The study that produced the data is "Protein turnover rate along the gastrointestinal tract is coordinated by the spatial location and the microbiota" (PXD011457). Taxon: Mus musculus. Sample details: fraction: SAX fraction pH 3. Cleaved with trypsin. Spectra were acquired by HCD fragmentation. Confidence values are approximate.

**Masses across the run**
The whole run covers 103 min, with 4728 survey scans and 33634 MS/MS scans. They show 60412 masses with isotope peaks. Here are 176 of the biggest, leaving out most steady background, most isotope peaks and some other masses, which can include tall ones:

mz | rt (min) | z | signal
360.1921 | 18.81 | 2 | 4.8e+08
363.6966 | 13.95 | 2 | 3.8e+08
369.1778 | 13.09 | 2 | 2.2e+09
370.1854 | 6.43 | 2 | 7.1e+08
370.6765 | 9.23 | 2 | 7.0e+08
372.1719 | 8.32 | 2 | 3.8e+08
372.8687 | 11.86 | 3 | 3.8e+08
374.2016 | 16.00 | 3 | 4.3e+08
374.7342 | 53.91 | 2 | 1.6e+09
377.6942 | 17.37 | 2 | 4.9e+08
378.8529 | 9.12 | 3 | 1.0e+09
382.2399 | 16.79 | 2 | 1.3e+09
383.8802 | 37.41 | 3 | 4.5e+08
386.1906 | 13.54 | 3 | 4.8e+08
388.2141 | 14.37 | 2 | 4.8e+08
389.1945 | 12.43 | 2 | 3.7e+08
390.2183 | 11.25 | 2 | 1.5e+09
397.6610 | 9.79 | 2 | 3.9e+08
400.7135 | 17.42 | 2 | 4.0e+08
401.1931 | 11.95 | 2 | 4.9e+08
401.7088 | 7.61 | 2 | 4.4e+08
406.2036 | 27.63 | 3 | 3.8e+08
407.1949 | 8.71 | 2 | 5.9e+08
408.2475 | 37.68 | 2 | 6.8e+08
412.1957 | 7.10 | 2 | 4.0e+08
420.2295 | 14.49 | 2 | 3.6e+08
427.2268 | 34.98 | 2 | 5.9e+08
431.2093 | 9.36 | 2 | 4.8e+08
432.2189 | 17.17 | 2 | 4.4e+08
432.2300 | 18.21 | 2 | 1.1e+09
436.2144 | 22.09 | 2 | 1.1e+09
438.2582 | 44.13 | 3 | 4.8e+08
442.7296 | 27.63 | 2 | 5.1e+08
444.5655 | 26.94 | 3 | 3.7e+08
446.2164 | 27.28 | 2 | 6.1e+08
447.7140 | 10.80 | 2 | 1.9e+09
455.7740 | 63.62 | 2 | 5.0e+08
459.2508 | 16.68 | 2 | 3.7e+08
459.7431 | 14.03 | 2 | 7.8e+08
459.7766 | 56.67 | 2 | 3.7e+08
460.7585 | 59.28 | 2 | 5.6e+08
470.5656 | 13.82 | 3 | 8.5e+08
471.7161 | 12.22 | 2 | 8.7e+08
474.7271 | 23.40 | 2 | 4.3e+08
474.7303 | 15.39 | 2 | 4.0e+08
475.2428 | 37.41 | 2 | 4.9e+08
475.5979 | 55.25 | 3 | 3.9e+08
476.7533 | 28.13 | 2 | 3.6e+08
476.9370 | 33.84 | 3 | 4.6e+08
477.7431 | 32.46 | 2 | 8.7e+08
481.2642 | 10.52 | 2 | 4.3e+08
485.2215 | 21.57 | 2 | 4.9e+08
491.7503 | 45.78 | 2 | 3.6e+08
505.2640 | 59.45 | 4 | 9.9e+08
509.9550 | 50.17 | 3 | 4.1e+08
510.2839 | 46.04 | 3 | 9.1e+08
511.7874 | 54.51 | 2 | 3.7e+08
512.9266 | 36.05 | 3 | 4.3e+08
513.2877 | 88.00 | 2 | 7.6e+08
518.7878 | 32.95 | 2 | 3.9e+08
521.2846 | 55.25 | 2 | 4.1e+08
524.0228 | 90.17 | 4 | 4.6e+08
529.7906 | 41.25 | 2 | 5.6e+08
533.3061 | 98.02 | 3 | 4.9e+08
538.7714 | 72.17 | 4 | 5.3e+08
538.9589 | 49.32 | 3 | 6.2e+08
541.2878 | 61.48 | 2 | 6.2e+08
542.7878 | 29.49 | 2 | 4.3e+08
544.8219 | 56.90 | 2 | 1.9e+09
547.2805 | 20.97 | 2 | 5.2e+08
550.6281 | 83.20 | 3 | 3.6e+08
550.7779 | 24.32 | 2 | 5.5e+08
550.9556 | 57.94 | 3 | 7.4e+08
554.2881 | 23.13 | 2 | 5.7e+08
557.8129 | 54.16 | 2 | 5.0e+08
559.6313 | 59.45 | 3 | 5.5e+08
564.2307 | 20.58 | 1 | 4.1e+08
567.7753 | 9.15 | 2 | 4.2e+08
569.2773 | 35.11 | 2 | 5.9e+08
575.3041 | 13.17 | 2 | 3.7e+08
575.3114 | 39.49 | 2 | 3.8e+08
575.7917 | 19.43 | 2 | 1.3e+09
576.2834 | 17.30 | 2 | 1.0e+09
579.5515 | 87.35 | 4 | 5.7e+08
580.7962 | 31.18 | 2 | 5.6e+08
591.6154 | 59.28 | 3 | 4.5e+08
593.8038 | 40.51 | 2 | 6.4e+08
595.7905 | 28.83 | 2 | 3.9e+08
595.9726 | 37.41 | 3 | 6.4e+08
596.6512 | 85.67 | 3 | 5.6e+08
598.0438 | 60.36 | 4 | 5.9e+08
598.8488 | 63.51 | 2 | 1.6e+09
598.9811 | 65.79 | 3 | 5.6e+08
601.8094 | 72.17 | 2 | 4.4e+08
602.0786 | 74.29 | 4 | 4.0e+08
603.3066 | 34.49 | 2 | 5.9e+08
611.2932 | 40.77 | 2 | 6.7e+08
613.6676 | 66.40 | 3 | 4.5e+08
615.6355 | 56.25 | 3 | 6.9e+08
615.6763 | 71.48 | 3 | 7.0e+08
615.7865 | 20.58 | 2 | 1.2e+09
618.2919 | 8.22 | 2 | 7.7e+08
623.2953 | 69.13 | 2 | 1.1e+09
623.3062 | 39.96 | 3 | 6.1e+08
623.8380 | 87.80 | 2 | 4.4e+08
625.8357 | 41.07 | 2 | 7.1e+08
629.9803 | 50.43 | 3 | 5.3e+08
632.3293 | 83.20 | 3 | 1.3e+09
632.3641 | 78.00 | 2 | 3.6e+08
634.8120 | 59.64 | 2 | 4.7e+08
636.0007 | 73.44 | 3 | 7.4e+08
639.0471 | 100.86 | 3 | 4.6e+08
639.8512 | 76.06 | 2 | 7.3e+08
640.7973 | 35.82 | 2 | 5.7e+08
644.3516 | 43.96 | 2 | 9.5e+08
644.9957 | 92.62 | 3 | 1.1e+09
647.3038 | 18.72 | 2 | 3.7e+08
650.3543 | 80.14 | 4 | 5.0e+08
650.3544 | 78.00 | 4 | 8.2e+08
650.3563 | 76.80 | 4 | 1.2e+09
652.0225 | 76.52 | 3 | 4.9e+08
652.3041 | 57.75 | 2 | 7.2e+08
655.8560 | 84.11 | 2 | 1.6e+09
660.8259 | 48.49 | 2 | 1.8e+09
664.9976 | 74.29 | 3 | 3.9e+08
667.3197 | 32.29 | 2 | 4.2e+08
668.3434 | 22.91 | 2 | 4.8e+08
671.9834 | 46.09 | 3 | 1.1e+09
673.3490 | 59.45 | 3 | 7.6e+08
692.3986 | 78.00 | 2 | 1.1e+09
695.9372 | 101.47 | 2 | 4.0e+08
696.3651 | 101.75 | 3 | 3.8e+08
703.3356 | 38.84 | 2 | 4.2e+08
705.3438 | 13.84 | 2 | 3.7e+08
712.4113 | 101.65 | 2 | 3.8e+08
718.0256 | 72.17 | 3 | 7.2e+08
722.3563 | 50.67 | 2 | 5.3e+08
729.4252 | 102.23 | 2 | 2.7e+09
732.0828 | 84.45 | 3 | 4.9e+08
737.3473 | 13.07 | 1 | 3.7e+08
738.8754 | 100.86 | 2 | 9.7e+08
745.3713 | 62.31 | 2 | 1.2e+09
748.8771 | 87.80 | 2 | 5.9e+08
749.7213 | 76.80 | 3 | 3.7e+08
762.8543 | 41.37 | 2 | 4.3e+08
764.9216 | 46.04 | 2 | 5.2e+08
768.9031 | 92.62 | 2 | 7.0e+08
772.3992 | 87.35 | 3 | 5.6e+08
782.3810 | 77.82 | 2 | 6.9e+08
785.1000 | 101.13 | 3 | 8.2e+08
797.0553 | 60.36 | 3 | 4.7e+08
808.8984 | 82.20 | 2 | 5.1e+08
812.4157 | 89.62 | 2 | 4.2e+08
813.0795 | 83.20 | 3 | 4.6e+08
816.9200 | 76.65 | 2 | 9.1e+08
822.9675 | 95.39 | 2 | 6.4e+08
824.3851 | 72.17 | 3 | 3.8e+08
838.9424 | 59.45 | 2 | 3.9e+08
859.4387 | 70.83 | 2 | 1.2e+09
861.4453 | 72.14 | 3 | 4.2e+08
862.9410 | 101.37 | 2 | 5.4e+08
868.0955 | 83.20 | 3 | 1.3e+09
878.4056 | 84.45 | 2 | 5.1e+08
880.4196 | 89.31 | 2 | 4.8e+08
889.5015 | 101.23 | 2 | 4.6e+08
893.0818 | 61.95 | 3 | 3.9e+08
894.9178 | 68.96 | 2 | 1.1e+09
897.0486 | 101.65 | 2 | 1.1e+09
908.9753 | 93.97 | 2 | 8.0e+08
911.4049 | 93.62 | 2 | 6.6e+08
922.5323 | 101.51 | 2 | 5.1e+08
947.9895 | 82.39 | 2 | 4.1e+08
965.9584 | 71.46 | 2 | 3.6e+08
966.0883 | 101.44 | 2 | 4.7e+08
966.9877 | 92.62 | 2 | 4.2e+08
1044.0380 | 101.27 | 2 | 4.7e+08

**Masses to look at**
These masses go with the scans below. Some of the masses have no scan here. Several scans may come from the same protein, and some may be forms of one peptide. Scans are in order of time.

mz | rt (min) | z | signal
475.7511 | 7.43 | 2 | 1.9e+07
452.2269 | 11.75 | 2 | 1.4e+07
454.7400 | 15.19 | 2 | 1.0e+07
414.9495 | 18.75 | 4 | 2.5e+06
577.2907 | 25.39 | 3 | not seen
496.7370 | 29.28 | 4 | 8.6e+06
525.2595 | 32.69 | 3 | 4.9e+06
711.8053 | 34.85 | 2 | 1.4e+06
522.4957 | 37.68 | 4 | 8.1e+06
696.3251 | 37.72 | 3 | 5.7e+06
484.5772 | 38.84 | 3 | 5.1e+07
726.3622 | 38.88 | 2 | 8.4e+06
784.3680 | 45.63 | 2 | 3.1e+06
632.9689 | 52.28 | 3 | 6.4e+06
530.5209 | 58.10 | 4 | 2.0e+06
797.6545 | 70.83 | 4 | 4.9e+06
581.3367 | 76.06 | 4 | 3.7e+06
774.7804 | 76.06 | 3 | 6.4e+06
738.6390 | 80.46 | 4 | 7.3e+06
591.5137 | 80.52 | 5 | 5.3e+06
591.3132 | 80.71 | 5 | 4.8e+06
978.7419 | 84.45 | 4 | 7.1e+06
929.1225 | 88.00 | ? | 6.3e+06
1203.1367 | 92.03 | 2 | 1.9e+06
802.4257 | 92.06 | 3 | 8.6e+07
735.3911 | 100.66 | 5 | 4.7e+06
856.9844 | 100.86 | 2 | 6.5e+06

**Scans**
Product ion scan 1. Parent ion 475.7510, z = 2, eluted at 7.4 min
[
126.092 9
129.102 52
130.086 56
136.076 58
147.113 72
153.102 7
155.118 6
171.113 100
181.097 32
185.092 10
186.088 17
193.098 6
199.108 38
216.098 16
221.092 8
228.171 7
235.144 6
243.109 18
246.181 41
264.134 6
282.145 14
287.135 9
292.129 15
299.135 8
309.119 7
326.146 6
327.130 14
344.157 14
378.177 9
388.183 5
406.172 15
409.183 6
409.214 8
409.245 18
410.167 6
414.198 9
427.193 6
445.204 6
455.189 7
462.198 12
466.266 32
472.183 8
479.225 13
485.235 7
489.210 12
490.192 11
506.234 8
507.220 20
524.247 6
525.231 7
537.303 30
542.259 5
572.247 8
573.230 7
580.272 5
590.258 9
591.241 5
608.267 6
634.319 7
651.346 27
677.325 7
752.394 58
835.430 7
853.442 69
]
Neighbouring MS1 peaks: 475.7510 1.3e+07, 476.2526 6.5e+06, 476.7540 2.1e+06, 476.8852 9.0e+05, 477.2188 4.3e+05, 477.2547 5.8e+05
What it could be:
#1 PTTNAGYVK - confident, 99%
Protein: Cadherin-17 (Cdh17, Q9R100)
Matched peaks: a2 171.113 | y1 147.113 | y8 853.442 | y7 752.394 | imm. Y 136.076 | y1-NH3 130.086 | y1-H2O 129.102 | y2 246.181 | b2 199.108 | b2-H2O 181.097 | y4 466.266 | y5 537.303 | y6 651.346 | int. NAG 243.109 | y3 409.245 | int. NA 186.088 | int. TN 216.098 | int. AGY 292.129 | int. NAGY 406.172 | b3-H2O 282.145 | int. TNAG 344.157 | b4 414.198 | int. TNA 287.135 | int. GY 221.092 | y6-NH3 634.319 | b5 485.235 | y2-H2O 228.171 | b6-NH3 525.231 | y8-H2O 835.430 | b6-H2O 524.247 | int. GY-CO 193.098 | int. TTNA 388.183 | b6 542.259

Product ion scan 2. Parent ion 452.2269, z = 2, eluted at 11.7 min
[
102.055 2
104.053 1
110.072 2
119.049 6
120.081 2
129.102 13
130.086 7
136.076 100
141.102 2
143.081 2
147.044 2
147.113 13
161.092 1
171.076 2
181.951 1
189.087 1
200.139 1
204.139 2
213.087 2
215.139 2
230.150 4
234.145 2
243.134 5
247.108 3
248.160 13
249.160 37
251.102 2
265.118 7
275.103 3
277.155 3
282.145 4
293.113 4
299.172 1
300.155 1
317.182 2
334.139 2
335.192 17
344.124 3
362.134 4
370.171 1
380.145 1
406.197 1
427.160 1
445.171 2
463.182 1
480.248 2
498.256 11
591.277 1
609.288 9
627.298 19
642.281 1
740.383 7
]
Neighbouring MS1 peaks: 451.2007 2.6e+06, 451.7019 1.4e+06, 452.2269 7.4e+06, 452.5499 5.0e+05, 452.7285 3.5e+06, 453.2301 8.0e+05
What it could be:
#1 YIEYSTK - confident, 99%
Protein: Diacylglycerol kinase alpha (Dgka, O88673)
Matched peaks: imm. Y 136.076 | a2 249.160 | y5 627.298 | y3 335.192 | y1-H2O 129.102 | y2 248.160 | y1 147.113 | y4 498.256 | y5-H2O 609.288 | y1-NH3 130.086 | y6 740.383 | int. EY-CO 265.118 | int. IE 243.134 | y2-H2O 230.150 | int. EYS-H2O 362.134 | int. EY 293.113 | int. EY-H2O 275.103 | b2 277.155 | imm. E 102.055 | int. ST-H2O 171.076 | int. IE-CO 215.139 | y3-H2O 317.182 | y4-H2O 480.248 | int. YS 251.102 | int. ST-CO 161.092 | int. ST 189.087 | b3 406.197 | int. EYS 380.145

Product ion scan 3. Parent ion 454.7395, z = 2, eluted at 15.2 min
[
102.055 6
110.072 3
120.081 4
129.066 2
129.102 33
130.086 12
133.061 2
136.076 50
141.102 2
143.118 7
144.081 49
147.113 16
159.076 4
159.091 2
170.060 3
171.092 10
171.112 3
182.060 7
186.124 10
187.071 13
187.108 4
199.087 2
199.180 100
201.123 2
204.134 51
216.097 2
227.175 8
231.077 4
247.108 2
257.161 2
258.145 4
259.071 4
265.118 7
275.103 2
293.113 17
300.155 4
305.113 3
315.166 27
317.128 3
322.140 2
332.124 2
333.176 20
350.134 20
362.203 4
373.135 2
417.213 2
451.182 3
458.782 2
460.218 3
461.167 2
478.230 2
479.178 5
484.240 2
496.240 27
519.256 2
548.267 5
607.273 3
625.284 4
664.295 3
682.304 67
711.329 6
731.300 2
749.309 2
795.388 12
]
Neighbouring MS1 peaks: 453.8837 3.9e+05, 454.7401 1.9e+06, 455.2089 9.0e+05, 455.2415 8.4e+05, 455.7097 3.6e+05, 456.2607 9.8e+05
What it could be:
#1 LIGEYEGK - confident, 99%
Protein: Cadherin-17 (Cdh17, Q9R100)
Matched peaks: a2 199.180 | y6 682.304 | y2 204.134 | imm. Y 136.076 | y1-H2O 129.102 | y3-H2O 315.166 | y4 496.240 | y3 333.176 | int. GEY 350.134 | int. EY 293.113 | y1 147.113 | int. GE 187.071 | y1-NH3 130.086 | y7 795.388 | y2-H2O 186.124 | b2 227.175 | int. EY-CO 265.118 | int. IG-CO 143.118 | imm. E 102.055 | int. GEYE 479.178 | int. GE-CO 159.076 | y5 625.284 | int. IGE 300.155 | y2-NH3 187.108 | int. IG 171.112 | y6-H2O 664.295 | y5-H2O 607.273 | int. EY-H2O 275.103 | int. GEY-H2O 332.124 | y4-H2O 478.230

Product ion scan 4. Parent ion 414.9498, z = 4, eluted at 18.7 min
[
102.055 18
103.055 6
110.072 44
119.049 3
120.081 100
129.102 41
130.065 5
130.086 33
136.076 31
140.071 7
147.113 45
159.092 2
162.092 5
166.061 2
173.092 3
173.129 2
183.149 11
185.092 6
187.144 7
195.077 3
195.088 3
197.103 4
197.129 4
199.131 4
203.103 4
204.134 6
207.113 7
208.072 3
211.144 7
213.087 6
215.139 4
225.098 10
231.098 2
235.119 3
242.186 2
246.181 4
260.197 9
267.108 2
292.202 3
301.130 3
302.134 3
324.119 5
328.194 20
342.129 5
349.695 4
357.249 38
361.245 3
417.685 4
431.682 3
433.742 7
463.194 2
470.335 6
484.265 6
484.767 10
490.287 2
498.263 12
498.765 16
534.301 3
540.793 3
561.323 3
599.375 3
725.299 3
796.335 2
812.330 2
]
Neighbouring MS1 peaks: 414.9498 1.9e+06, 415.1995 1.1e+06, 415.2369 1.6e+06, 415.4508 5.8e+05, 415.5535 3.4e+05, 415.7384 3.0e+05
What it could be:
#1 FSHGTHEYHAETIK - confident, 99%
Protein: Pyruvate kinase PKM (Pkm, P52480)
Matched peaks: imm. F 120.081 | y1 147.113 | imm. H 110.072 | y1-H2O 129.102 | y1-NH3 130.086 | imm. Y 136.076 | imm. E 102.055 | int. SH 225.098 | y2 260.197 | a2 207.113 | int. TI-CO 187.144 | int. ET-H2O 213.087 | int. TI-H2O 197.129 | int. SH-CO 197.103 | y6^2+ 349.695 | int. ET-CO 203.103 | int. TI 215.139 | y5 561.323 | int. HG 195.088 | int. AET 302.134 | int. YH 301.130 | y3 361.245 | y2-H2O 242.186 | int. ET 231.098 | y4 490.287 | b7 796.335 | int. HE 267.108

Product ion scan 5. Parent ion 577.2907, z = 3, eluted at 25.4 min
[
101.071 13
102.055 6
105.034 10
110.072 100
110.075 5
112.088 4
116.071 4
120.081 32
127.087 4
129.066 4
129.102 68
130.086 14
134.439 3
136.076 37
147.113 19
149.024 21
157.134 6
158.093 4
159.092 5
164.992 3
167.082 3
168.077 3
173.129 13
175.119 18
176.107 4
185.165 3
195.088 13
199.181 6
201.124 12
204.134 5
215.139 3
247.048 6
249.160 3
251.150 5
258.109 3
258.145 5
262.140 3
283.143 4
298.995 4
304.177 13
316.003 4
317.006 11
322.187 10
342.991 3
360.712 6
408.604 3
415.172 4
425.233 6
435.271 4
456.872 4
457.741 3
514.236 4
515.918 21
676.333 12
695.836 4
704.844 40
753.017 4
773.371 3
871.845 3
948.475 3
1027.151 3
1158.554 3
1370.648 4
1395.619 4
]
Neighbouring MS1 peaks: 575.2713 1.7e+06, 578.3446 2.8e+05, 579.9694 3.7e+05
What it could be:
#1 ALHGAQTSDEERFLR - confident, 99%
Protein: SRA stem-loop-interacting RNA-binding protein, mitochondrial (Slirp, Q9D8T7)
Matched peaks: imm. H 110.072 | y12^2+ 704.844 | imm. F 120.081 | y13^3+ 515.918 | y1 175.119 | imm. Q 101.071 | b3-H2O 304.177 | y11^2+ 676.333 | b3 322.187 | y6^2+ 425.233 | y5^2+ 360.712 | a2 157.134 | imm. E 102.055 | imm. R-NH3 112.088 | y12-H2O^2+ 695.836 | y3 435.271 | y1-NH3 158.093 | y13^2+ 773.371

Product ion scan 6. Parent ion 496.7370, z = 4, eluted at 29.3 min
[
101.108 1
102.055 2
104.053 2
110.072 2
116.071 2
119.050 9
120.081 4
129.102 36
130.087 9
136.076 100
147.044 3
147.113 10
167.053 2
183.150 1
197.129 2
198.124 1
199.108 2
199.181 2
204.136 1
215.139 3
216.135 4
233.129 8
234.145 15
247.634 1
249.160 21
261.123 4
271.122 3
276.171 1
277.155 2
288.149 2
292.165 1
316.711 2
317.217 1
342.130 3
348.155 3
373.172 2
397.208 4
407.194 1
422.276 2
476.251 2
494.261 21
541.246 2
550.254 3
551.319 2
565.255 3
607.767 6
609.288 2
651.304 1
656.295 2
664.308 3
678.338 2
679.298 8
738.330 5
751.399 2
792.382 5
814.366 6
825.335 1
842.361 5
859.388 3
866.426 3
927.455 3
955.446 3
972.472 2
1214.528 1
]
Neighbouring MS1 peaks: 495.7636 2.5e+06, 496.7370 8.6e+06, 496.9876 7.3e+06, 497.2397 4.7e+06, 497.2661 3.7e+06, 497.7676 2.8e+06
What it could be:
#1 YIMRYNNYKEDPYSK - confident, 99%
Protein: Phospholipase B-like 1 (Plbd1, Q8VCI0)
Matched peaks: imm. Y 136.076 | y1-H2O 129.102 | y4 494.261 | a2 249.160 | y2 234.145 | y1 147.113 | y1-NH3 130.087 | int. PY-CO 233.129 | y6 738.330 | y2-H2O 216.135 | int. PY 261.123 | y3 397.208 | b7 955.446 | int. PYS 348.155 | int. EDP 342.130 | y7 866.426 | a7 927.455 | int. MRYN 565.255 | y3^2+ 199.108 | int. KED 373.172 | b2 277.155 | imm. E 102.055 | y4-H2O 476.251 | y5 609.288 | int. MR 288.149 | imm. M 104.053 | imm. K 101.108 | y4^2+ 247.634 | int. YK 292.165

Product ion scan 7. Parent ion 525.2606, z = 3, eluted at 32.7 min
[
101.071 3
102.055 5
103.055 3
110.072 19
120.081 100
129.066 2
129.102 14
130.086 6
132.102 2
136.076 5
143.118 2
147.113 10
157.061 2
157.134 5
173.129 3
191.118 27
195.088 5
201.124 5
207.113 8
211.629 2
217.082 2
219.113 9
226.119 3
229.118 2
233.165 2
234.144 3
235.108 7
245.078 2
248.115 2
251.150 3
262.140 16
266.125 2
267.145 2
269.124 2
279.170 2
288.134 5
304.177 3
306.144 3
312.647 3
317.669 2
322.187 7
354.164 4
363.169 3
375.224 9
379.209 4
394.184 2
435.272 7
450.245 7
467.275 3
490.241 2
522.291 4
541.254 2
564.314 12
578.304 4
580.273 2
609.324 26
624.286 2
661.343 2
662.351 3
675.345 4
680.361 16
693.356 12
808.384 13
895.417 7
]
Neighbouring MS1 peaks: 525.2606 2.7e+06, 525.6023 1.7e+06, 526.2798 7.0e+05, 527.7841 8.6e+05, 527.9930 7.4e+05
What it could be:
#1 ALHGAQTSDEERFL - confident, 99%
Protein: SRA stem-loop-interacting RNA-binding protein, mitochondrial (Slirp, Q9D8T7)
Matched peaks: imm. F 120.081 | imm. H 110.072 | y6 808.384 | y4 564.314 | y5 693.356 | b3 322.187 | y7 895.417 | y3 435.272 | b5 450.245 | imm. E 102.055 | int. HG 195.088 | a2 157.134 | y5-H2O 675.345 | b6 578.304 | b4 379.209 | imm. Q 101.071 | b3-H2O 304.177 | int. LH 251.150 | int. DE 245.078 | b7-H2O 661.343 | int. HGAQ 394.184 | int. HGA 266.125 | y2 279.170 | int. GA 129.066 | y1 132.102 | int. DE-CO 217.082

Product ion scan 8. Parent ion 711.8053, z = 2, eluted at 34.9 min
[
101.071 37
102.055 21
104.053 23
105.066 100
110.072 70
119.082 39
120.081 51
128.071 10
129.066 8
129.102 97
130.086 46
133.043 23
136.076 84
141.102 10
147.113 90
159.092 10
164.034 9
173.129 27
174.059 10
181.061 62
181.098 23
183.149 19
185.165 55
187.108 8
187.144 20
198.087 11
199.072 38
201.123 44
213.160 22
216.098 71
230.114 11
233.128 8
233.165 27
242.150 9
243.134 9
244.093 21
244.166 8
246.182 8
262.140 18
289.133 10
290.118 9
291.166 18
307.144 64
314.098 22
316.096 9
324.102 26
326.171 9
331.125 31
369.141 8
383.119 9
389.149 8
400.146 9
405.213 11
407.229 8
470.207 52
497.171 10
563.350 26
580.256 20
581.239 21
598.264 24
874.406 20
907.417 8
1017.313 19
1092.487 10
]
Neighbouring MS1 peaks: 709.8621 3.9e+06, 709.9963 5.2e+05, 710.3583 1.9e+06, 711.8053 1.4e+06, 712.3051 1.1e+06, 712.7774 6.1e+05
What it could be:
#1 SQDSMYLQYC[+57.0215]K - confident, 99%
Protein: Palmitoyltransferase ZDHHC6 (Zdhhc6, Q9CPV7)
Matched peaks: y1-H2O 129.102 | y1 147.113 | imm. Y 136.076 | b2 216.098 | y2 307.144 | y3 470.207 | y1-NH3 130.086 | b2-NH3 199.072 | imm. Q 101.071 | b3 331.125 | y4 598.264 | imm. M 104.053 | imm. C(cam) 133.043 | b3-NH3 314.098 | y4-NH3 581.239 | y4-H2O 580.256 | y6 874.406 | int. YLQ 405.213 | b2-H2O 198.087 | int. DSMY 497.171 | y2-H2O 289.133 | y8 1092.487 | y2-NH3 290.118 | b4-H2O 400.146

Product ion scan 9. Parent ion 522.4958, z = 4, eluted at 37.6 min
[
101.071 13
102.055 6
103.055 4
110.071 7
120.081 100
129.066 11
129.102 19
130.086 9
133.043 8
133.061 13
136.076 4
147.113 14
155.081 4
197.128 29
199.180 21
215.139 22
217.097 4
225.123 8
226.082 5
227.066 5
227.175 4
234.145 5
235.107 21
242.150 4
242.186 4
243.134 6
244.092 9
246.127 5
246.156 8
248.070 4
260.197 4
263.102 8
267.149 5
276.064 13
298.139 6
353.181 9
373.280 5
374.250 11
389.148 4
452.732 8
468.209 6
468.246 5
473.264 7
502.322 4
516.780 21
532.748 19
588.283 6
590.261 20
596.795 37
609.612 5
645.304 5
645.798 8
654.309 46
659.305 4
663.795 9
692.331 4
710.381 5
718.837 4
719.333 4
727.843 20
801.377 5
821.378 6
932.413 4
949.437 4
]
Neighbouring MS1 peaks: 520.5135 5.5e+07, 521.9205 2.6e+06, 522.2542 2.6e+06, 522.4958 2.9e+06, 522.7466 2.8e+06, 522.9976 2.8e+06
What it could be:
#1 EIQDFFDC[+57.0215]SSRAQEARK - confident, 99%
Protein: Small ribosomal subunit protein mS37 (Chchd1, Q9CQA6)
Matched peaks: imm. F 120.081 | y11^2+ 654.309 | y10^2+ 596.795 | a2 215.139 | int. DF-CO 235.107 | y9^2+ 516.780 | y12^2+ 727.843 | y1-H2O 129.102 | y1 147.113 | imm. Q 101.071 | int. DC[+57.0215] 276.064 | y3 374.250 | int. QD 244.092 | y1-NH3 130.086 | b3-H2O 353.181 | int. DF 263.102 | imm. C(cam) 133.043 | b2-H2O 225.123 | y11-NH3^2+ 645.798 | y8^2+ 473.264 | y10-NH3^2+ 588.283 | b4-H2O 468.209 | b2 243.134 | a1 102.055 | y11-H2O^2+ 645.304 | y13^2+ 801.377 | y12-NH3^2+ 719.333 | int. C[+57.0215]S 248.070 | int. IQ 242.150 | y12-H2O^2+ 718.837
Likely also present: LLDC[+57.0215]LQESHSFSK/3 at m/z 521.92, with b2 227.175 | y2 234.145 | y4 468.246 | y6 692.331 | y7 821.378 | y8 949.437

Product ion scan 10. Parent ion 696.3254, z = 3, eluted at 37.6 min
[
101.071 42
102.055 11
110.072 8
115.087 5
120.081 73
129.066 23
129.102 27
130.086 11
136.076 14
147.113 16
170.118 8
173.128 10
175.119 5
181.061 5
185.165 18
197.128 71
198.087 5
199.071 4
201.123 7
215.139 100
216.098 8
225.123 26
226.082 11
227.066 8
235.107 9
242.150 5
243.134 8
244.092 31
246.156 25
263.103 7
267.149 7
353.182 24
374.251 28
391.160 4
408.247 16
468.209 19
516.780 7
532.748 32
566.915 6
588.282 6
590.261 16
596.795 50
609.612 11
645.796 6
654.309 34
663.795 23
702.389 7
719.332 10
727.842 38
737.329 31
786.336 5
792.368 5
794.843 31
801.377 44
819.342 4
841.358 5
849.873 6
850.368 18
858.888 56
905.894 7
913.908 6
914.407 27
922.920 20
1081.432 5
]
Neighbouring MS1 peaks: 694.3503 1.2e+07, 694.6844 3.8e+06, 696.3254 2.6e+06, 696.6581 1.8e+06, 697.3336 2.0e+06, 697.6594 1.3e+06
Same neutral mass as scan 9, in a different charge state and at about the same time. The peaks in common include scan 9's b2, y1, y3, y9^2+, y10^2+, y11^2+, y12^2+ and y13^2+.
What it could be:
#1 EIQDFFDC[+57.0215]SSRAQEARK - confident, 99%
Protein: Small ribosomal subunit protein mS37 (Chchd1, Q9CQA6)
Matched peaks: a2 215.139 | imm. F 120.081 | y14^2+ 858.888 | y10^2+ 596.795 | y13^2+ 801.377 | imm. Q 101.071 | y12^2+ 727.842 | y11^2+ 654.309 | int. QD 244.092 | y3 374.251 | y15-NH3^2+ 914.407 | y1-H2O 129.102 | b2-H2O 225.123 | b3-H2O 353.182 | y15^2+ 922.920 | b4-H2O 468.209 | y1 147.113 | a1 102.055 | y1-NH3 130.086 | y12-NH3^2+ 719.332 | int. DF-CO 235.107 | int. QD-CO 216.098 | b2 243.134 | int. DF 263.103 | y6 702.389 | y9^2+ 516.780 | y10-NH3^2+ 588.282 | y11-NH3^2+ 645.796 | y15-H2O^2+ 913.908 | y13-H2O^2+ 792.368 | int. IQ 242.150 | int. QDF 391.160

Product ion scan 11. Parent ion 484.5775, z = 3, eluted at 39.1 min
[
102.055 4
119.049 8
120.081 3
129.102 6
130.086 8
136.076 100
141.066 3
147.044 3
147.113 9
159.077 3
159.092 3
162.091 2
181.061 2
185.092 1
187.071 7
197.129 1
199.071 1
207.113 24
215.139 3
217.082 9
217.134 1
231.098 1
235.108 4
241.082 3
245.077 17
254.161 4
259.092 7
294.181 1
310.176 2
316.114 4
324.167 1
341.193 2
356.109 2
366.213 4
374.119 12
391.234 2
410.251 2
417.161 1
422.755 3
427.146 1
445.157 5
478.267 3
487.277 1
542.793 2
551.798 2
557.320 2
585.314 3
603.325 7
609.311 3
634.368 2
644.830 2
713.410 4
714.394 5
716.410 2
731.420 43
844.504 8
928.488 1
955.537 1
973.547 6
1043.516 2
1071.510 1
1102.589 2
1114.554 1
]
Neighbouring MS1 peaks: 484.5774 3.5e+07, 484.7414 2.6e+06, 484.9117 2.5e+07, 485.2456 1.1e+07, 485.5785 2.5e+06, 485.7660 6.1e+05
What it could be:
#1 YADEEIPRSPFK - confident, 99%
Protein: Filamin-B (Flnb, Q80X90)
Matched peaks: imm. Y 136.076 | y6 731.420 | a2 207.113 | int. DE 245.077 | int. DEE 374.119 | int. DE-CO 217.082 | y1 147.113 | y1-NH3 130.086 | y7 844.504 | int. AD 187.071 | int. EE 259.092 | y1-H2O 129.102 | y8 973.547 | y6-NH3 714.394 | int. ADEE 445.157 | b2 235.108 | int. ADE 316.114 | imm. E 102.055 | y6^2+ 366.213 | y6-H2O 713.410 | int. PR 254.161 | y10^2+ 609.311 | y4 478.267 | y7^2+ 422.755 | int. EE-H2O 241.082 | int. AD-CO 159.077 | imm. F 120.081 | int. PRSPF 585.314 | int. PRS 341.193 | y3 391.234 | y11^2+ 644.830 | y9^2+ 551.798 | int. DEE-H2O 356.109 | y9-H2O^2+ 542.793 | y5 634.368 | y9 1102.589 | int. EE-CO 231.098 | int. SP 185.092 | y8-H2O 955.537 | y2 294.181 | y8^2+ 487.277

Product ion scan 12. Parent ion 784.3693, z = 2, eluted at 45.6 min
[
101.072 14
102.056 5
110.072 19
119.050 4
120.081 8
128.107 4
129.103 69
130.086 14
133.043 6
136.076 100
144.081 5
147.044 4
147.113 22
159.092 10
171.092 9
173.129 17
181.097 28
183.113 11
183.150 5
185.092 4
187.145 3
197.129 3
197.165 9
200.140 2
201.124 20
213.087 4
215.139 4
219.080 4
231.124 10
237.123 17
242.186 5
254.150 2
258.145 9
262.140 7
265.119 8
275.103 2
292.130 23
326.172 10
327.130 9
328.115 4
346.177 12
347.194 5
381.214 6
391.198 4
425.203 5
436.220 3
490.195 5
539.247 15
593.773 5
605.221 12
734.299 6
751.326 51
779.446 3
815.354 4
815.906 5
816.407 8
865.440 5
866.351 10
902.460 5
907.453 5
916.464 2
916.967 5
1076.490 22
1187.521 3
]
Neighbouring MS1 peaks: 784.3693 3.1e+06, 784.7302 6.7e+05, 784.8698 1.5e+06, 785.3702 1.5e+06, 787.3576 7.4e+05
What it could be:
#1 VTYQPLDPDNYDK - confident, 99%
Protein: 6-phosphofructo-2-kinase/fructose-2,6-bisphosphatase 2 (Pfkfb2, P70265)
Matched peaks: imm. Y 136.076 | y1-H2O 129.103 | y6 751.326 | int. YQ 292.130 | y1 147.113 | y9 1076.490 | b2 201.124 | int. TY-CO 237.123 | a2 173.129 | y4 539.247 | imm. Q 101.072 | y1-NH3 130.086 | b3-H2O 346.177 | int. PDNYD 605.221 | b2-H2O 183.113 | int. PLD 326.172 | y7 866.351 | int. PDN 327.130 | int. TY 265.119 | y2 262.140 | y6-NH3 734.299 | y10-H2O^2+ 593.773 | int. PDNY 490.195 | y3 425.203 | int. DPD 328.115 | int. DP 213.087 | int. DP-CO 185.092 | y10-NH3 1187.521

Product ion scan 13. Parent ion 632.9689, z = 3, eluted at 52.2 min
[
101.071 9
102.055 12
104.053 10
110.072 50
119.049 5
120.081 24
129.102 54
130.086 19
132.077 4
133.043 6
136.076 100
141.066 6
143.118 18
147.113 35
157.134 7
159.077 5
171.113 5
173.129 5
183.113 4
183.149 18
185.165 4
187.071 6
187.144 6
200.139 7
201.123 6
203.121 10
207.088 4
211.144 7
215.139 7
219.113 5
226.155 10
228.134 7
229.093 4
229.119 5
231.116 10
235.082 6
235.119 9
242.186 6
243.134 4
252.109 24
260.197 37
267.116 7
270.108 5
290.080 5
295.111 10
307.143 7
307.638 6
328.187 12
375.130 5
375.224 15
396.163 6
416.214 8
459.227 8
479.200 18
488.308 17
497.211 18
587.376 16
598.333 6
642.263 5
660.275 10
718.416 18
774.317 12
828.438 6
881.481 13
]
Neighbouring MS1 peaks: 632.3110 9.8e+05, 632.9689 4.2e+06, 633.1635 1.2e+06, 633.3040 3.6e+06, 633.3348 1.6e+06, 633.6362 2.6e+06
What it could be:
#1 HNSGTYNNQYMVLDLK - confident, 99%
Protein: Phospholipase B-like 1 (Plbd1, Q8VCI0)
Matched peaks: imm. Y 136.076 | y1-H2O 129.102 | imm. H 110.072 | y2 260.197 | y1 147.113 | b2 252.109 | y1-NH3 130.086 | b5-H2O 479.200 | b5 497.211 | y6 718.416 | y4 488.308 | y5 587.376 | y3 375.224 | y7 881.481 | b7 774.317 | int. VLD 328.187 | int. MV-CO 203.121 | b6 660.275 | imm. M 104.053 | int. YM 295.111 | int. MV 231.116 | imm. Q 101.071 | int. MVLD 459.227 | int. YM-CO 267.116 | b2-NH3 235.082 | b4 396.163 | int. LD-CO 201.123 | int. GT-H2O 141.066 | y2-H2O 242.186 | b6-H2O 642.263 | int. GT 159.077 | int. LD 229.119 | int. NN 229.093

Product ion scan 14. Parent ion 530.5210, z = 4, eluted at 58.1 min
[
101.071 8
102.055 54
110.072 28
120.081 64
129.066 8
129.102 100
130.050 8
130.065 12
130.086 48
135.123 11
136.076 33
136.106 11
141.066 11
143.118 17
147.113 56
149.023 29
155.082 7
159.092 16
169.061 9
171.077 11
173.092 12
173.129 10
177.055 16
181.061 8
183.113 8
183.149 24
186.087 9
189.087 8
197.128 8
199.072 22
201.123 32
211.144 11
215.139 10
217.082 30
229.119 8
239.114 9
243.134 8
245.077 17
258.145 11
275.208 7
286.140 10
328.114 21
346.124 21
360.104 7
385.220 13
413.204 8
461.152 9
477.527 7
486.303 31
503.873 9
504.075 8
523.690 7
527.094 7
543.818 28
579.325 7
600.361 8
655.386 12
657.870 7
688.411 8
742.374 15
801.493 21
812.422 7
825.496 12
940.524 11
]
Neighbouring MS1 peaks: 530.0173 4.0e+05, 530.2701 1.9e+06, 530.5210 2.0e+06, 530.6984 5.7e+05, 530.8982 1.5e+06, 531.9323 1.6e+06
What it could be:
#1 ESEITDEDIDGILERGAKK via the M+1 peak - confident, 99%
Protein: SWI/SNF-related matrix-associated actin-dependent regulator of chromatin subfamily A member 5 (Smarca5, Q91ZW3)
Matched peaks: y1-H2O 129.102 | y1 147.113 | a1 102.055 | y1-NH3 130.086 | y9^2+ 486.303 | b2 217.082 | y10^2+ 543.818 | b2-H2O 199.072 | y7 801.493 | b3-H2O 328.114 | b3 346.124 | int. IDG 286.140 | int. TDED 461.152 | a2 189.087 | y11^2+ 600.361 | y6 688.411 | y12^2+ 657.870 | int. DED 360.104 | y2 275.208

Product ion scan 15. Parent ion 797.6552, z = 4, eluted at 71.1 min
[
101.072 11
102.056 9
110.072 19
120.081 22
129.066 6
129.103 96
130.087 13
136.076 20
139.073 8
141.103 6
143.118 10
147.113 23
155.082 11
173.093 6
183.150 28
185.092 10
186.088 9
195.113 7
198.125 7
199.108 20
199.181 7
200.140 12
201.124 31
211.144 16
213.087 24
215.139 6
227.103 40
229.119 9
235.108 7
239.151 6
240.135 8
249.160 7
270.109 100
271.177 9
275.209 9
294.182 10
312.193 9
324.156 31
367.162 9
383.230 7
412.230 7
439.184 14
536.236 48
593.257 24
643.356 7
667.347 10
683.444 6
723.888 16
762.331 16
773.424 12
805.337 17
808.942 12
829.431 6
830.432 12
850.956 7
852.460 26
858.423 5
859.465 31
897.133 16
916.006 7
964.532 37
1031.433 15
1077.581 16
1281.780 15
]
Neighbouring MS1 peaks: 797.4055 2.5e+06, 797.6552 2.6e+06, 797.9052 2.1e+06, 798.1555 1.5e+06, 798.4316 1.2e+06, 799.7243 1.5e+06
What it could be:
#1 DLPGDPPEPDPEPLTAVLSGRSAGASEQQKK via the M+1 peak - fairly confident, 90%
Protein: Cadherin-related family member 2 (Cdhr2, E9Q7P9)
Matched peaks: int. PGD 270.109 | y1-H2O 129.103 | int. PPEPD 536.236 | y19^2+ 964.532 | a2 201.124 | int. PPE 324.156 | y17^2+ 859.465 | int. PGDPPE 593.257 | y1 147.113 | y26^3+ 897.133 | y14^2+ 723.888 | y21^2+ 1077.581 | int. DPPE 439.184 | y1-NH3 130.087 | y16^2+ 808.942 | y15^2+ 773.424 | imm. Q 101.072 | y13^2+ 667.347 | int. PLT-H2O 294.182 | b2 229.119 | imm. E 102.056 | y2 275.209 | int. PGDP 367.162 | int. PLT 312.193 | y18^2+ 916.006 | int. PLTA 383.230 | y19^3+ 643.356 | y17-NH3^2+ 850.956

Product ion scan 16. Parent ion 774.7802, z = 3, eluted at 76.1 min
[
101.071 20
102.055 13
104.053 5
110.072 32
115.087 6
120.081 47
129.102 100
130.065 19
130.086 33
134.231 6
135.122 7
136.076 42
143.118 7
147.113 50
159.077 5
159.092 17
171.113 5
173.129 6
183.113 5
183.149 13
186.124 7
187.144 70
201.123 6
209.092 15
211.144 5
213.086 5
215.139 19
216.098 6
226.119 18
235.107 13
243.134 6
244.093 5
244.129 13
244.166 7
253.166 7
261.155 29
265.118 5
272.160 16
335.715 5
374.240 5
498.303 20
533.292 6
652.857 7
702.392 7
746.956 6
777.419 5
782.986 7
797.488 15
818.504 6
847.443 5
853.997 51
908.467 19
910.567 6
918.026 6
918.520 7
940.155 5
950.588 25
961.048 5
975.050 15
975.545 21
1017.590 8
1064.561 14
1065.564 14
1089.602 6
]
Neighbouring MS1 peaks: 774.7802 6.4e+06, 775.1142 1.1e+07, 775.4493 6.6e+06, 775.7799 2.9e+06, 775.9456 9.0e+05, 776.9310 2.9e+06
What it could be:
#1 LRLDSIVIQQGRLVDQNLNK - fairly confident, 90%
Protein: SWI/SNF-related matrix-associated actin-dependent regulator of chromatin subfamily A member 5 (Smarca5, Q91ZW3)
Matched peaks: y1-H2O 129.102 | b15^2+ 853.997 | y1 147.113 | y1-NH3 130.086 | y2 261.155 | b17^2+ 13C 975.545 | imm. Q 101.071 | b4 498.303 | b7 797.488 | b17^2+ 975.050 | y2-NH3 244.129 | b16^2+ 13C 918.520 | b2-NH3 253.166 | b13^2+ 746.956 | b16^2+ 918.026 | b8 910.567 | y3 374.240

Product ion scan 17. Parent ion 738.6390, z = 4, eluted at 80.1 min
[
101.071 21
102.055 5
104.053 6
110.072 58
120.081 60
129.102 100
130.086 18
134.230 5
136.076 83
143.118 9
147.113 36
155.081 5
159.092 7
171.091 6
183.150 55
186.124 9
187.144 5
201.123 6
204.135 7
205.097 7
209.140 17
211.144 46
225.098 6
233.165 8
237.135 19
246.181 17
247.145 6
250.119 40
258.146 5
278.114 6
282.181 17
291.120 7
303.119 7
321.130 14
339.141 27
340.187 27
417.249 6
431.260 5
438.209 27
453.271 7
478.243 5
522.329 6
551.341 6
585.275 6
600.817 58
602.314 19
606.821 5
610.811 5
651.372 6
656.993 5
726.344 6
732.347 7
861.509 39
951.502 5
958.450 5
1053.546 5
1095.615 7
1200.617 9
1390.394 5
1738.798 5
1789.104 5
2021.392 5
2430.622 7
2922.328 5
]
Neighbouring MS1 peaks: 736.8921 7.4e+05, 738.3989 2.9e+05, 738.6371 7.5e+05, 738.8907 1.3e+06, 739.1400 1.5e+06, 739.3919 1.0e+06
What it could be:
#1 NSHVFFATAKDENGKPLAYPLEIYVK - fairly confident, 90%
Protein: Cadherin-17 (Cdh17, Q9R100)
Matched peaks: y1-H2O 129.102 | imm. Y 136.076 | imm. F 120.081 | imm. H 110.072 | y7 861.509 | y1 147.113 | int. PLE 340.187 | b3 339.141 | b4 438.209 | y1-NH3 130.086 | y2 246.181 | int. PLA 282.181 | b3-H2O 321.130 | b6 732.347 | y9 1095.615 | int. PLEI 453.271 | y5 651.372 | b5 585.275 | y4 522.329 | b9-NH3 958.450 | y7^2+ 431.260 | imm. E 102.055

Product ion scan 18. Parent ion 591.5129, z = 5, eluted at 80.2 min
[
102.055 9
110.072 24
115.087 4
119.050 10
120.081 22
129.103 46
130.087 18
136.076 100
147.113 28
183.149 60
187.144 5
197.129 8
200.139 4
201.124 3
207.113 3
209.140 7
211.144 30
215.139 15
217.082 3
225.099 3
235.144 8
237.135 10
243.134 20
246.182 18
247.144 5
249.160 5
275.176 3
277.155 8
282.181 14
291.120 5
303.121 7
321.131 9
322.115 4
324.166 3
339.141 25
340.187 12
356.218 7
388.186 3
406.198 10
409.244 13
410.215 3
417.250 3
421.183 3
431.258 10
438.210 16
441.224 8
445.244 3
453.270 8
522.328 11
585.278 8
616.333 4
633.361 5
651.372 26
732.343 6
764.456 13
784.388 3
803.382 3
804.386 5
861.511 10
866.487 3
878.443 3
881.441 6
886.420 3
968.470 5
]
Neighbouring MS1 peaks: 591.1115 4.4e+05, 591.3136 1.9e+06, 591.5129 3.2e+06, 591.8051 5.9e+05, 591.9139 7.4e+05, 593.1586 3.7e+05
What it could be:
#1 NSHVFFATAKDENGKPLAYPLEIYVK via the M+2 peak - leaning, 80%
#2 NSHVFFATAKDEN[+0.9840]GKPLAYPLEIYVK via the M+1 peak - doubtful, 5%
Deamidation and a 13C precursor both add about 1 Da.
Protein: Cadherin-17 (Cdh17, Q9R100)
Matched peaks for the first candidate: imm. Y 136.076 | int. PL-CO 183.149 | y1-H2O 129.103 | int. PL 211.144 | y1 147.113 | y5 651.372 | b3 339.141 | imm. H 110.072 | imm. F 120.081 | int. LE 243.134 | y1-NH3 130.087 | y2 246.182 | b4 438.210 | int. LE-CO 215.139 | int. PLA 282.181 | y3 409.244 | y6 764.456 | int. PLE 340.187 | y4 522.328 | y7^2+ 431.258 | y7 861.511 | int. EIY 406.198 | int. HV 237.135 | b3-H2O 321.131 | imm. E 102.055 | b5 585.278 | int. IY 277.155 | int. PLEI 453.270 | int. LEI 356.218 | int. HV-CO 209.140 | b6 732.343 | y5-H2O 633.361 | int. IY-CO 249.160 | b7 13C 804.386 | int. VF 247.144 | b3-NH3 322.115 | int. PLEIY 616.333 | int. AK 200.139 | int. EIY-H2O 388.186 | b7 803.382 | a4 410.215 | int. PLAY 445.244 | b4-NH3 421.183 | int. SH 225.099 | b8-H2O 886.420 | int. SHV 324.166

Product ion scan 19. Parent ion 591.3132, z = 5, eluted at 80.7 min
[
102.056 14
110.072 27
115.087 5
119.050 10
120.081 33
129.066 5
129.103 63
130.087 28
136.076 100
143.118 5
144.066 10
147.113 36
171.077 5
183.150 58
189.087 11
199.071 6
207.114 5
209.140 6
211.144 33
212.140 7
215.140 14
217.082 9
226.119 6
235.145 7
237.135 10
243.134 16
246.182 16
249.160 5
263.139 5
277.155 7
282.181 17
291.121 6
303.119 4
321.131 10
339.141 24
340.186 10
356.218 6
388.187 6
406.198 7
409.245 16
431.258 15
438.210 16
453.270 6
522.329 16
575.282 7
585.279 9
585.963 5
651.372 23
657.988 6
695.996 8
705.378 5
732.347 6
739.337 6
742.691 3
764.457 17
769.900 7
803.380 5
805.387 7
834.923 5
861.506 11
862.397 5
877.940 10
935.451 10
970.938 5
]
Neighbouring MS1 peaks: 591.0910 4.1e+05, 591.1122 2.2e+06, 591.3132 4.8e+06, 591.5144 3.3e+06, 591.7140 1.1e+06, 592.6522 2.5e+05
What it could be:
#1 NSHVFFATAKDENGKPLAYPLEIYVK via the M+1 peak - fairly confident, 85%
Protein: Cadherin-17 (Cdh17, Q9R100)
Matched peaks: imm. Y 136.076 | y1-H2O 129.103 | int. PL-CO 183.150 | y1 147.113 | imm. F 120.081 | int. PL 211.144 | y1-NH3 130.087 | imm. H 110.072 | b3 339.141 | y5 651.372 | int. PLA 282.181 | y6 764.457 | b4 438.210 | y2 246.182 | int. LE 243.134 | y4 522.329 | y3 409.245 | y7^2+ 431.258 | int. LE-CO 215.140 | imm. E 102.056 | y7 861.506 | int. HV 237.135 | b3-H2O 321.131 | int. PLE 340.186 | b5 585.279 | int. IY 277.155 | int. YV-CO 235.145 | int. EIY 406.198 | int. PLEI 453.270 | b6 732.347 | int. EIY-H2O 388.187 | int. LEI 356.218 | int. HV-CO 209.140 | int. IY-CO 249.160 | b7 803.380 | int. YV 263.139

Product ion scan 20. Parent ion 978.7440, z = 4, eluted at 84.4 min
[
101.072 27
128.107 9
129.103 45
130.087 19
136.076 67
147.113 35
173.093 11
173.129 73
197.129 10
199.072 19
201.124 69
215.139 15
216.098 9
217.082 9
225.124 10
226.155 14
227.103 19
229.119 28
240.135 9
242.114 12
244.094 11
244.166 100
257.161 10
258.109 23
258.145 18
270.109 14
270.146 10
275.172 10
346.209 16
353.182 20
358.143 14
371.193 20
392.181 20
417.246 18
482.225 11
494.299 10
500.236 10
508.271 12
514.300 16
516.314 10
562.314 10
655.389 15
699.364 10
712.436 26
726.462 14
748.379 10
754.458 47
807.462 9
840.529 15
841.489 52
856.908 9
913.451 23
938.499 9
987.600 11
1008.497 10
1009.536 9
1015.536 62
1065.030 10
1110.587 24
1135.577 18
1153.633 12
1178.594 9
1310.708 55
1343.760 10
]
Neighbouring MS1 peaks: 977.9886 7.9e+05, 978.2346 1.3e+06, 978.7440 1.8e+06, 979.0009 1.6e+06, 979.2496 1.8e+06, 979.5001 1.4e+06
What it could be:
#1 VTGQRLVSPGSANETSSILVESVTRSSTETC[+57.0215]YSAIPK - tentative, 60%
Protein: Filamin-B (Flnb, Q80X90), if the peptide is right
Matched peaks: y2 244.166 | a2 173.129 | b2 201.124 | imm. Y 136.076 | b8 841.489 | b7 754.458 | y1-H2O 129.103 | y1 147.113 | imm. Q 101.072 | y1-NH3 130.087 | b3 258.145 | b6 655.389 | a7 726.462 | y2-H2O 226.155 | int. SPG 242.114 | b12 1153.633 | int. GSA 216.098 | b3-H2O 240.135

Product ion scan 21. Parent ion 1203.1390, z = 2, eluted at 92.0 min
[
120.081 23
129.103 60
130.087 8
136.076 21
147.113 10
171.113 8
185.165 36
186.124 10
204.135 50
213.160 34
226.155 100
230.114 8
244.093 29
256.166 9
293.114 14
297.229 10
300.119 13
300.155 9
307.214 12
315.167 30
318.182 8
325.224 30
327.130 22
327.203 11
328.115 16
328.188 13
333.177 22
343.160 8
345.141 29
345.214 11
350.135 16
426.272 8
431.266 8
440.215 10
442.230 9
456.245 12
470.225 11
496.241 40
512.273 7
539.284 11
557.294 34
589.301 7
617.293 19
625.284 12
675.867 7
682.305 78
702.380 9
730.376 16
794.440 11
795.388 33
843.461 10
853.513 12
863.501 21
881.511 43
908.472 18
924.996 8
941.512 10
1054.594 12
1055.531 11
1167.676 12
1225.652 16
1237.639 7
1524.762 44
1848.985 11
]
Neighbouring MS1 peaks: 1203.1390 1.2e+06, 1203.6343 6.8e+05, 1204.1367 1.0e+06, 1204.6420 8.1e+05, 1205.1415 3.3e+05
Against scan 3, this peptide measures about 1496.80 Da heavier. The peaks in common include that scan's y1, y2, y3, y4, y5, y6 and y7.
What it could be:
#1 LVDQTPKVPSDGLFLIGEYEGK - confident, 99%
Protein: Cadherin-17 (Cdh17, Q9R100)
Matched peaks: int. PK 226.155 | y6 682.305 | y1-H2O 129.103 | y2 204.135 | y14 1524.762 | b8 881.511 | y4 496.241 | a2 185.165 | b5 557.294 | b2 213.160 | y7 795.388 | y3-H2O 315.167 | int. PKV 325.224 | int. DQ 244.093 | int. DQT 345.141 | imm. F 120.081 | int. DQT-H2O 327.130 | y3 333.177 | b8-H2O 863.501 | imm. Y 136.076 | int. PSDGLF 617.293 | y8 908.472 | int. GEY 350.135 | y11 1225.652 | int. EY 293.114 | int. PSD 300.119 | b3 328.188 | a8 853.513 | b4 456.245 | y5 625.284 | b5-H2O 539.284 | int. PSDGL 470.225 | int. TPK 327.203 | y17 1848.985 | y1 147.113 | y2-H2O 186.124 | int. IGE 300.155 | int. VDQ 343.160 | int. QT 230.114 | y1-NH3 130.087 | int. GL 171.113 | int. GLF 318.182 | int. TPKV 426.272 | int. GLFL 431.266 | y17^2+ 924.996 | b13^2+ 675.867 | b12 1237.639

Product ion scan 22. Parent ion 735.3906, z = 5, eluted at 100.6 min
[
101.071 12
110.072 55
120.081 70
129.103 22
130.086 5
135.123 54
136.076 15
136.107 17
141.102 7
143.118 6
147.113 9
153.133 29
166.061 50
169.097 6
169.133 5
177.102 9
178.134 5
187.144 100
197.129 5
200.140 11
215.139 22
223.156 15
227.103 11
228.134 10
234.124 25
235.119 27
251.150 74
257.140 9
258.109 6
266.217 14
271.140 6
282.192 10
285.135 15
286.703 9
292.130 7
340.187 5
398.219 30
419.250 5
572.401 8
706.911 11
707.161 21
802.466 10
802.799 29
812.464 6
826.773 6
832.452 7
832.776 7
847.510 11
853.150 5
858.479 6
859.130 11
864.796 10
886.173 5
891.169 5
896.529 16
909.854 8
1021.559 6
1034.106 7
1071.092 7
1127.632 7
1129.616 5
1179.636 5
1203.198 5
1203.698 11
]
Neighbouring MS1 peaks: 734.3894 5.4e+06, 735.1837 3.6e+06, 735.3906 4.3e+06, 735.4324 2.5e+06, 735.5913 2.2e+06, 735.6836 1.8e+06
What it could be:
#1 TLSGFSSTSVLPHTGYIYHSDIVQSLPPDLRRK via the M+1 peak - tentative, 60%
Protein: U4/U6 small nuclear ribonucleoprotein Prp31 (Prpf31, Q8CCF0), if the peptide is right
Matched peaks: a2 187.144 | imm. F 120.081 | imm. H 110.072 | b2 215.139 | y1-H2O 129.103 | imm. Y 136.076 | imm. Q 101.071 | y22^3+ 864.796 | y1 147.113 | y4^2+ 286.703 | y4 572.401 | int. SGF 292.130 | y21^3+ 832.452 | y14^2+ 812.464 | y20^2+ 1179.636 | b2-H2O 197.129 | y1-NH3 130.086

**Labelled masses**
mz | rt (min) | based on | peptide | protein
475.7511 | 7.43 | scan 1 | PTTNAGYVK | Cdh17
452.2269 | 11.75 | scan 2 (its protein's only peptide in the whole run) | YIEYSTK | Dgka (rests on one peptide)
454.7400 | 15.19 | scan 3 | LIGEYEGK | Cdh17
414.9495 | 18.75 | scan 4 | FSHGTHEYHAETIK | Pkm
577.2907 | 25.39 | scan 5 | ALHGAQTSDEERFLR | Slirp
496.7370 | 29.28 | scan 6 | YIMRYNNYKEDPYSK | Plbd1
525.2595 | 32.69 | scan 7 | ALHGAQTSDEERFL | Slirp
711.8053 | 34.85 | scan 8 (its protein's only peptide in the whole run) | SQDSMYLQYC[+57.0215]K | Zdhhc6 (rests on one peptide)
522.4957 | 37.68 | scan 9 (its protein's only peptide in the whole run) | EIQDFFDC[+57.0215]SSRAQEARK | Chchd1 (rests on one peptide)
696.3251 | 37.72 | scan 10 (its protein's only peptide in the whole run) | EIQDFFDC[+57.0215]SSRAQEARK | Chchd1 (rests on one peptide)
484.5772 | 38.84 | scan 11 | YADEEIPRSPFK | Flnb
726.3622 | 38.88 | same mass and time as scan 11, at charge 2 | YADEEIPRSPFK | Flnb
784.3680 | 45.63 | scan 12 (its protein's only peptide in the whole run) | VTYQPLDPDNYDK | Pfkfb2 (rests on one peptide)
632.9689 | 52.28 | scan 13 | HNSGTYNNQYMVLDLK | Plbd1
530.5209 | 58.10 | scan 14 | ESEITDEDIDGILERGAKK via the M+1 peak | Smarca5
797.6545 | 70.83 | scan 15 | DLPGDPPEPDPEPLTAVLSGRSAGASEQQKK via the M+1 peak | Cdhr2
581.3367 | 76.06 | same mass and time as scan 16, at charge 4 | LRLDSIVIQQGRLVDQNLNK | Smarca5
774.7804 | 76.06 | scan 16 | LRLDSIVIQQGRLVDQNLNK | Smarca5
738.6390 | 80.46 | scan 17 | NSHVFFATAKDENGKPLAYPLEIYVK | Cdh17
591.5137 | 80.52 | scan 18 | NSHVFFATAKDENGKPLAYPLEIYVK via the M+2 peak (uncertain) | Cdh17
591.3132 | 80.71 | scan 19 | NSHVFFATAKDENGKPLAYPLEIYVK via the M+1 peak | Cdh17
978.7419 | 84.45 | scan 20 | VTGQRLVSPGSANETSSILVESVTRSSTETC[+57.0215]YSAIPK (uncertain) | Flnb, if the peptide is right
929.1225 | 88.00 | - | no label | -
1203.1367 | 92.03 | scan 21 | LVDQTPKVPSDGLFLIGEYEGK | Cdh17
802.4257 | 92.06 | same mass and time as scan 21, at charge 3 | LVDQTPKVPSDGLFLIGEYEGK | Cdh17
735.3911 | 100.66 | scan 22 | TLSGFSSTSVLPHTGYIYHSDIVQSLPPDLRRK via the M+1 peak (uncertain) | Prpf31, if the peptide is right
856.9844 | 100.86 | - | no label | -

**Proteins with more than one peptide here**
- Scans 1, 3, 17, 18, 19 and 21: 4 peptides of Cadherin-17 (Cdh17, Q9R100). These scans cover residues 303-328, 380-401 and 505-513 of its 827 residues.
- Scans 5 and 7: 2 peptides of SRA stem-loop-interacting RNA-binding protein, mitochondrial (Slirp, Q9D8T7). These scans cover residues 98-112 of its 112 residues.
- Scans 6 and 13: 2 peptides of Phospholipase B-like 1 (Plbd1, Q8VCI0). These scans cover residues 347-362 and 453-467 of its 550 residues.
- Scans 14 and 16: 2 peptides of SWI/SNF-related matrix-associated actin-dependent regulator of chromatin subfamily A member 5 (Smarca5, Q91ZW3). These scans cover residues 624-643 and 665-683 of its 1051 residues.